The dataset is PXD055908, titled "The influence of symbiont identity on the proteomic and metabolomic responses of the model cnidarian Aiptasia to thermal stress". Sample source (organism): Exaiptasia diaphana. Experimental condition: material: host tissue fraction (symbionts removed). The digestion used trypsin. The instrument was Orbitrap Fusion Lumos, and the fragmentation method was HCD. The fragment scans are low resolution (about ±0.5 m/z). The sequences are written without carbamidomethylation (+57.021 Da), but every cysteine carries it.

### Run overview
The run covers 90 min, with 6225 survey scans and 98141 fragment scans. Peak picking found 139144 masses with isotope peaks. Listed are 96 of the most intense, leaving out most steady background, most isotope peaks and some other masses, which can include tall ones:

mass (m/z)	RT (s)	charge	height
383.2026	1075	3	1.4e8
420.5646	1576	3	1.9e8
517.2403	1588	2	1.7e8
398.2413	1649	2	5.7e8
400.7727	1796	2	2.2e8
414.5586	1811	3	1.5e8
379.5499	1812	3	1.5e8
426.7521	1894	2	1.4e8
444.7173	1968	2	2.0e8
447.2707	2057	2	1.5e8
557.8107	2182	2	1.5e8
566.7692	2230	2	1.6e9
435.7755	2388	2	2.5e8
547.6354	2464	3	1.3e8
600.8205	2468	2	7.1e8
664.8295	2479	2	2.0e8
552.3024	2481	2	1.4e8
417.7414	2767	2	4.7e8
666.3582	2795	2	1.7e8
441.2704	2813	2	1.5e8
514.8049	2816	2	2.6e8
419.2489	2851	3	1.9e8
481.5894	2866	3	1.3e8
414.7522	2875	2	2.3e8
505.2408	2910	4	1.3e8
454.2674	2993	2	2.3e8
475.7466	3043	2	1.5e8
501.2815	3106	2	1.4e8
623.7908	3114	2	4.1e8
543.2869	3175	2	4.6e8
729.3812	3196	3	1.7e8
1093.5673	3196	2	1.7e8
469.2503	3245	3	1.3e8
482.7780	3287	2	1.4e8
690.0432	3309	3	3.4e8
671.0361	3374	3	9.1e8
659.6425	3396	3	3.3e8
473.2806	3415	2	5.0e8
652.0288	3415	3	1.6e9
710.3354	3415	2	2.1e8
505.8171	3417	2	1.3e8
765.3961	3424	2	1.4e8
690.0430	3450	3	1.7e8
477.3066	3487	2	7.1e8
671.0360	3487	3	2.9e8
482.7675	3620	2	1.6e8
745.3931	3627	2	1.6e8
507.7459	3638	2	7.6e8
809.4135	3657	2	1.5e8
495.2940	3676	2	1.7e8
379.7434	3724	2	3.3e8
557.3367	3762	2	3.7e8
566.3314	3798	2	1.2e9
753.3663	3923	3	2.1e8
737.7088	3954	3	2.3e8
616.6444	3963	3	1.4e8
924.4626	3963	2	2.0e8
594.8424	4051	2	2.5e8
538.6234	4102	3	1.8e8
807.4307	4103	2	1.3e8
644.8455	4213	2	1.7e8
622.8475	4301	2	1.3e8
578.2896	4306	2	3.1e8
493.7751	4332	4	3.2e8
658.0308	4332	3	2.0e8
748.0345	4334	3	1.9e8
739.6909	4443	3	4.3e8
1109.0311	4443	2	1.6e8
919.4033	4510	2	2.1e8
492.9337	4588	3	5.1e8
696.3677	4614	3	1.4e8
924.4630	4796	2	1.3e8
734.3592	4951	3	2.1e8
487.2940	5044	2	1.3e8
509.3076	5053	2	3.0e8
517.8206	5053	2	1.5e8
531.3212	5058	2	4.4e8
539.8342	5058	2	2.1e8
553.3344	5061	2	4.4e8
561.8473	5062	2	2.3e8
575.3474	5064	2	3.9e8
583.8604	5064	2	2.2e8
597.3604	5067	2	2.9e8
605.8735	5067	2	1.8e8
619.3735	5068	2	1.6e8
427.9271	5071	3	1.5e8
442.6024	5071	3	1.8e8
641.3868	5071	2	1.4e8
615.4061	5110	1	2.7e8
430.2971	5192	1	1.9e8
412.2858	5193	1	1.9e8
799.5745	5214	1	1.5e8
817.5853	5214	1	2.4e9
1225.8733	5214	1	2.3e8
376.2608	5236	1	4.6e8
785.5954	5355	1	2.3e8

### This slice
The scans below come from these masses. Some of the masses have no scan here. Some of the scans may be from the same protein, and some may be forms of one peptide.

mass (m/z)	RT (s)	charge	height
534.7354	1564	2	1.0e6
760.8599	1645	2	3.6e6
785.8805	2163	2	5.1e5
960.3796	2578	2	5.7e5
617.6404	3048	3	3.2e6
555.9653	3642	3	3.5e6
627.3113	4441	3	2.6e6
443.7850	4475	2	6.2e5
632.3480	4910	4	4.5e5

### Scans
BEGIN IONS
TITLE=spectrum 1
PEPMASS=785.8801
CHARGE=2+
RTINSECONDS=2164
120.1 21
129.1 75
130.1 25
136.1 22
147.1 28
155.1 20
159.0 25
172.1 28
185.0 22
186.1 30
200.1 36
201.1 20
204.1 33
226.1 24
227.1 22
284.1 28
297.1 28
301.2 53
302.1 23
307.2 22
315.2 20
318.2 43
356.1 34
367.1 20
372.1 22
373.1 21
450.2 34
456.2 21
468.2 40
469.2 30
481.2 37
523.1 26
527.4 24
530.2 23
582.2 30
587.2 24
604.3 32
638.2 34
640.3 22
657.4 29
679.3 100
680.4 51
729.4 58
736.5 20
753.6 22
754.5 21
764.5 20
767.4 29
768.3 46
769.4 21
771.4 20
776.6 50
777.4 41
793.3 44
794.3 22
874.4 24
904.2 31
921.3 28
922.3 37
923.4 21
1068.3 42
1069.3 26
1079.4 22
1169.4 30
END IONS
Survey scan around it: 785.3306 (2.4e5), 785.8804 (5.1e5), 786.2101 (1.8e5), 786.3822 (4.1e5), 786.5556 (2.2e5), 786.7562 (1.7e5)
Fragment ions: y2 +KG (204.1), y4 +GG (318.2), y5 +Y (481.2), y6 +T (582.2), y7 +P (679.3), y8 +N (793.3), y9 +Q (921.3), y10 +F (1068.3), y11 +T (1169.4), b2 +QA (200.1), b3 +T (301.2), y2-H2O (186.1), b3-NH3 (284.1), b8-H2O (874.4), a2 (172.1), precursor-H2O²⁺ (776.6), imm(F) (120.1), imm(Y) (136.1), y7 M+1 (680.4), y8 M+1 (794.3), y10 M+1 (1069.3)
Peptide call: QATTTFQNPTYGGKG (very strong, 99%)

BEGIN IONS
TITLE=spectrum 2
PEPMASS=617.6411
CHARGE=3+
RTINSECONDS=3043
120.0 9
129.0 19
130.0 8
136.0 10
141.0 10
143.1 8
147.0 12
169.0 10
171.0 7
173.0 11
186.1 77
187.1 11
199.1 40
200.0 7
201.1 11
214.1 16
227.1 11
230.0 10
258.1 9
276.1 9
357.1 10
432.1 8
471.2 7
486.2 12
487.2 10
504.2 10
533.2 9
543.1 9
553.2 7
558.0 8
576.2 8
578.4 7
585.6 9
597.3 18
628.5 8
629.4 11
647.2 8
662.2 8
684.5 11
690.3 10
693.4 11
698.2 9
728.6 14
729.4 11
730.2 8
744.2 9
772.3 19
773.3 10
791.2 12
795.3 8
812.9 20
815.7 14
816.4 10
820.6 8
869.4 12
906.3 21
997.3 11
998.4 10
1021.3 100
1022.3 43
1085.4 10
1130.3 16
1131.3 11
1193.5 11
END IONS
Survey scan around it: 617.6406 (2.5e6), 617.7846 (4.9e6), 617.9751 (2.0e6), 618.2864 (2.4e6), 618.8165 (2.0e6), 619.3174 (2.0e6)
Fragment ions: y1 +K (147.0), y2 +E (276.1), y4 +ID (504.2), y6 +YK (795.3), y8 +SD (997.3), y10 +PV (1193.5), y10²⁺ (597.3), y12²⁺ +DS (698.2), y14²⁺ +ND (812.9), y15²⁺ +L (869.4), b2 +IL (227.1), b3²⁺ +N (171.0), b9²⁺ (471.2), y1-H2O (129.0), y2-H2O (258.1), y4-H2O (486.2), b5-H2O (553.2), a2 (199.1), imm(Y) (136.0)
Peptide call: ILNDDSPVSDYKIDEK (very strong, 99%)

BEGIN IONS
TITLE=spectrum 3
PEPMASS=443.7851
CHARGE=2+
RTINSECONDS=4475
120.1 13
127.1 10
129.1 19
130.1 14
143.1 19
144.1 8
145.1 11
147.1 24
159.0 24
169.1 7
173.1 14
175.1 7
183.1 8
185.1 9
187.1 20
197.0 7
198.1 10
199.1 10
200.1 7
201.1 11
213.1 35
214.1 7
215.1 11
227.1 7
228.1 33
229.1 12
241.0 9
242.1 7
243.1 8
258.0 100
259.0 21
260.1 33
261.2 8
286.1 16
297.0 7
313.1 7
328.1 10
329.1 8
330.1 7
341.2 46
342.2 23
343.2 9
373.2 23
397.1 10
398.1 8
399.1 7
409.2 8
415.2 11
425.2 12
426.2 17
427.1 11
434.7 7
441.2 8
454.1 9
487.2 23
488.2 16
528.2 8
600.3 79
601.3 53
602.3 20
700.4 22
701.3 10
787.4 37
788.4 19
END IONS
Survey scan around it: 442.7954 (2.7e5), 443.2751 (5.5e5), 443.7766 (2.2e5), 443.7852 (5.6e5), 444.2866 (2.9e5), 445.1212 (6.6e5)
Fragment ions: y1 +K (147.1), y2 +I (260.1), y3 +L (373.2), y6 +VLD (700.4), y7 +S (787.4), b2 +VS (187.1), b3 +V (286.1), y1-H2O (129.1), y2-NH3 (243.1), b2-H2O (169.1), a2 (159.0), a3 (258.0), precursor-H2O²⁺ (434.7), y6 M+1 (701.3), y7 M+1 (788.4)
Peptide call: VSVLDLIK (very strong, 99%)

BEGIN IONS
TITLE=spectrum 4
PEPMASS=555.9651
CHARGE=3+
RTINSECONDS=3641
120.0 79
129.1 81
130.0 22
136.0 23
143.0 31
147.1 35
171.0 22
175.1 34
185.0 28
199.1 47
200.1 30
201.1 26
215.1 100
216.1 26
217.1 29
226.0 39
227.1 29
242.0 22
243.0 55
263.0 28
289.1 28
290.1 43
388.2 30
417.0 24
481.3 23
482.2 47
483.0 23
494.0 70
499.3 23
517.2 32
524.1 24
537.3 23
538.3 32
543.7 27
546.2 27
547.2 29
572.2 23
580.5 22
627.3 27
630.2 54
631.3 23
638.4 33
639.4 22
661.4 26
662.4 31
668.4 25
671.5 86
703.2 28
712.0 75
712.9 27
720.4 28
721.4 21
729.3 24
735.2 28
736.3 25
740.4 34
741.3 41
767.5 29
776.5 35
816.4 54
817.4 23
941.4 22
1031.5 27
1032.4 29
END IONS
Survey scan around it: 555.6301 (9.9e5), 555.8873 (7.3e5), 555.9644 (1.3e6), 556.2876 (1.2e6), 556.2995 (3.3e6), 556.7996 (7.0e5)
Fragment ions: y1 +K (147.1), y3 +LK (388.2), y4 +E (517.2), y6 +VL (729.3), y7 +S (816.4), y9 +SQ (1031.5), y11²⁺ +DE (638.4), y12²⁺ +F (712.0), y13²⁺ +E (776.5), b2 +LE (243.0), y1-H2O (129.1), b6-H2O (703.2), a2 (215.1), y5 or b11-H2O²⁺ (630.2), imm(F) (120.0), y7 M+1 (817.4)
Peptide call: LEFDESQSVLELKK picked at isotope +1 (very strong, 99%)

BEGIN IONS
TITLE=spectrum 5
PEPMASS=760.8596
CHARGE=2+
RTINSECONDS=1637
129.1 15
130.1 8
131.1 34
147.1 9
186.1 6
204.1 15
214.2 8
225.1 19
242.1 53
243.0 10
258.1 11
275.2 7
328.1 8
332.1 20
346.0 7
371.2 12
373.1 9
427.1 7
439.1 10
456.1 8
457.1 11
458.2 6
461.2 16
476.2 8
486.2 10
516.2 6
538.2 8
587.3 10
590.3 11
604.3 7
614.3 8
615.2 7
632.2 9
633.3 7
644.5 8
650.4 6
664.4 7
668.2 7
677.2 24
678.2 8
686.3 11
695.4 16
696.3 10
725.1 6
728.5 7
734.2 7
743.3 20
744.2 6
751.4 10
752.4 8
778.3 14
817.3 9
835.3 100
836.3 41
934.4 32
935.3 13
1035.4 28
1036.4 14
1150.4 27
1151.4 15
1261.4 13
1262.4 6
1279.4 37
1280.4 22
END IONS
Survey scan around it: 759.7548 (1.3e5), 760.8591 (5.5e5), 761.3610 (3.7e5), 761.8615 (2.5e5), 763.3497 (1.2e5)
Fragment ions: y1 +K (147.1), y2 +G (204.1), y3 +A (275.2), y4 +G (332.1), y5 +E (461.2), y6 +E (590.3), y7 +S (677.2), y8 +T (778.3), y9 +G (835.3), y10 +V (934.4), y11 +T (1035.4), y12 +D (1150.4), y13 +E (1279.4), b2 +LQ (242.1), b3 +E (371.2), b4 +D (486.2), b5 +T (587.3), b6 +V (686.3), b7 +G (743.3), y1-H2O (129.1), y2-H2O (186.1), y3-NH3 (258.1), y9-H2O (817.3), y14-H2O²⁺ (695.4), b2-NH3 (225.1), b6-H2O (668.2), a2 (214.2), y7 M+1 (678.2), b7 M+1 (744.2), y9 M+1 (836.3), y10 M+1 (935.3), y11 M+1 (1036.4), y12 M+1 (1151.4), y13 M+1 (1280.4)
Peptide call: LQEDTVGTSEEGAGK (very strong, 99%)

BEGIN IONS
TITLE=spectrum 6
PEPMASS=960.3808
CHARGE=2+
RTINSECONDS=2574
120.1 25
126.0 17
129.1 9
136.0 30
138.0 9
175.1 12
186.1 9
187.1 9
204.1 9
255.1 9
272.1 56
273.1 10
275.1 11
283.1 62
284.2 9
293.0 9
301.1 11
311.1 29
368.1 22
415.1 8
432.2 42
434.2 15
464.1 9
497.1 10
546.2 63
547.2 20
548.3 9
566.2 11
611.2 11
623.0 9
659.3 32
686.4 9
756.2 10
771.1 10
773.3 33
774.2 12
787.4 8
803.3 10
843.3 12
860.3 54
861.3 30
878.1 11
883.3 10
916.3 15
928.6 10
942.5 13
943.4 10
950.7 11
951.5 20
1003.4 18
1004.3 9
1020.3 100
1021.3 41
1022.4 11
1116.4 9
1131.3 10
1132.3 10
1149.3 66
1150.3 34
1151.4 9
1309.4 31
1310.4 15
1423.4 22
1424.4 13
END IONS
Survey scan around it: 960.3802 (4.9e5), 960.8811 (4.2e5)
Fragment ions: y1 +R (175.1), y2 +P (272.1), y3 +C (432.2), y4 +N (546.2), y5 +I (659.3), y6 +N (773.3), y7 +S (860.3), y8 +C (1020.3), y9 +E (1149.3), y10 +C (1309.4), y11 +N (1423.4), b2 +FY (311.1), b3 +G (368.1), b4 +E (497.1), b5 +N (611.2), b6 +C (771.1), y2-NH3 (255.1), y3-NH3 (415.1), y6-NH3 (756.2), y7-NH3 (843.3), y8-NH3 (1003.4), b2-H2O (293.0), b7-NH3 (883.3), a2 (283.1), precursor-H2O²⁺ (951.5), imm(Y) (136.0), y4 M+1 (547.2), y6 M+1 (774.2), y7 M+1 (861.3), y8-NH3 M+1 (1004.3), y8 M+1 (1021.3), y9 M+1 (1150.3), y10 M+1 (1310.4), y11 M+1 (1424.4)
Peptide call: FYGENCECSNINCPR (very strong, 99%)

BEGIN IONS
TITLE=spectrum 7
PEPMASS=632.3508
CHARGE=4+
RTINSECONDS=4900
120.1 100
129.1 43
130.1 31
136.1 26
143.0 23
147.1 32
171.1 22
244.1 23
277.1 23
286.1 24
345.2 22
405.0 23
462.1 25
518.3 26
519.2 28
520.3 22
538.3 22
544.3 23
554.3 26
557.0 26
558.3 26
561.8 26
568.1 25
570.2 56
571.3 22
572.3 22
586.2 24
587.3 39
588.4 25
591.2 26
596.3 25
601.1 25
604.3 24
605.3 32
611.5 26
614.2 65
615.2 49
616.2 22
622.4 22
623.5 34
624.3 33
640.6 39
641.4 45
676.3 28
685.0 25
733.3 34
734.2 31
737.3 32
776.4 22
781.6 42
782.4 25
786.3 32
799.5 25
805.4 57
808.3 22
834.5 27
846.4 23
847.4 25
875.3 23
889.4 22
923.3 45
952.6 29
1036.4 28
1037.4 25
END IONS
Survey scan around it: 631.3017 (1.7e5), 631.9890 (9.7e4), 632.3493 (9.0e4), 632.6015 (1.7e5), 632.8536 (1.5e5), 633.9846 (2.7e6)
Fragment ions: y1 +K (147.1), y5 (570.2), y7 +TH (808.3), y8 +D (923.3), y8²⁺ (462.1), y9 +I (1036.4), y11²⁺ +PF (640.6), y12²⁺ +A (676.3), y13²⁺ +L (733.3), y14²⁺ +P (781.6), y17²⁺ +VDK (952.6), y21³⁺ (786.3), y22³⁺ +G (805.4), b2 +LG (171.1), y1-H2O (129.1), a2 (143.0), imm(F) (120.1), y5 M+1 (571.3)
Peptide call: LGFGTFVDKPLAPFIDTHPNIVK (very strong, 99%)

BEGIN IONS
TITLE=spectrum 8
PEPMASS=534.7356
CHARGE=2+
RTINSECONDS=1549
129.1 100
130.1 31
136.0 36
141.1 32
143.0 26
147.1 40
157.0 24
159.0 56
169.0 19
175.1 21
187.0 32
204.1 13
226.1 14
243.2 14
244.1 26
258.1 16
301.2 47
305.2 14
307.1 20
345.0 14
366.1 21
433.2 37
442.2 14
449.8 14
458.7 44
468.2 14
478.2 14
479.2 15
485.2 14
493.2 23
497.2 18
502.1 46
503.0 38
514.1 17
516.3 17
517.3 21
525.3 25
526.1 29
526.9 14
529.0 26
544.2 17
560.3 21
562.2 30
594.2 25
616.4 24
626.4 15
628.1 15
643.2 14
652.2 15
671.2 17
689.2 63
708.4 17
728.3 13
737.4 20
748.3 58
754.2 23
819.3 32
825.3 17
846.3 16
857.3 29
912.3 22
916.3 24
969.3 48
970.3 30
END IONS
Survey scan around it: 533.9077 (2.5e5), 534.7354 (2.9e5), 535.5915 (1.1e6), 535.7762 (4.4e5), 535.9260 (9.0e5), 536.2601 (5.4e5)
Fragment ions: y1 +K (147.1), y2 +C (307.1), y3 +W (493.2), y4 +T (594.2), y5 +C (754.2), y6 +A (825.3), y7 +S (912.3), y8 +G (969.3), y8²⁺ (485.2), b2 +VG (157.0), b3 +S (244.1), b3-H2O (226.1), a2 (129.1), imm(W) (159.0), y8 M+1 (970.3)
Peptide call: VGSACTWCK (very strong, 99%)

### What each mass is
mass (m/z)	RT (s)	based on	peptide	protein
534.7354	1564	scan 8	VGSACTWCK	Integrin beta (A0A913YC70)
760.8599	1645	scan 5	LQEDTVGTSEEGAGK	DUF924-domain-containing protein (A0A913Y268)
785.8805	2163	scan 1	QATTTFQNPTYGGKG	Integrin beta (A0A913YC70)
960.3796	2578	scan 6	FYGENCECSNINCPR	Integrin beta (A0A913YC70)
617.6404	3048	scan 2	ILNDDSPVSDYKIDEK	UV excision repair protein RAD23 (A0A913XLB2)
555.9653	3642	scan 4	LEFDESQSVLELKK picked at isotope +1	UV excision repair protein RAD23 (A0A913XLB2)
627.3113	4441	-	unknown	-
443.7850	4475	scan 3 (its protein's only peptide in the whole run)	VSVLDLIK	Major facilitator superfamily (MFS) profile domain-containing protein (A0A913Y507) (rests on one peptide)
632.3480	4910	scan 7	LGFGTFVDKPLAPFIDTHPNIVK	Integrin beta (A0A913YC70)

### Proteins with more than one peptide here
- Scans 1, 6, 7 and 8: 4 peptides of Integrin beta (A0A913YC70). These scans cover residues 39-47, 164-186, 538-552 and 771-785 of its 785 residues.
- Scans 2 and 4: 2 peptides of UV excision repair protein RAD23 (A0A913XLB2). These scans cover residues 15-28 and 51-66 of its 385 residues.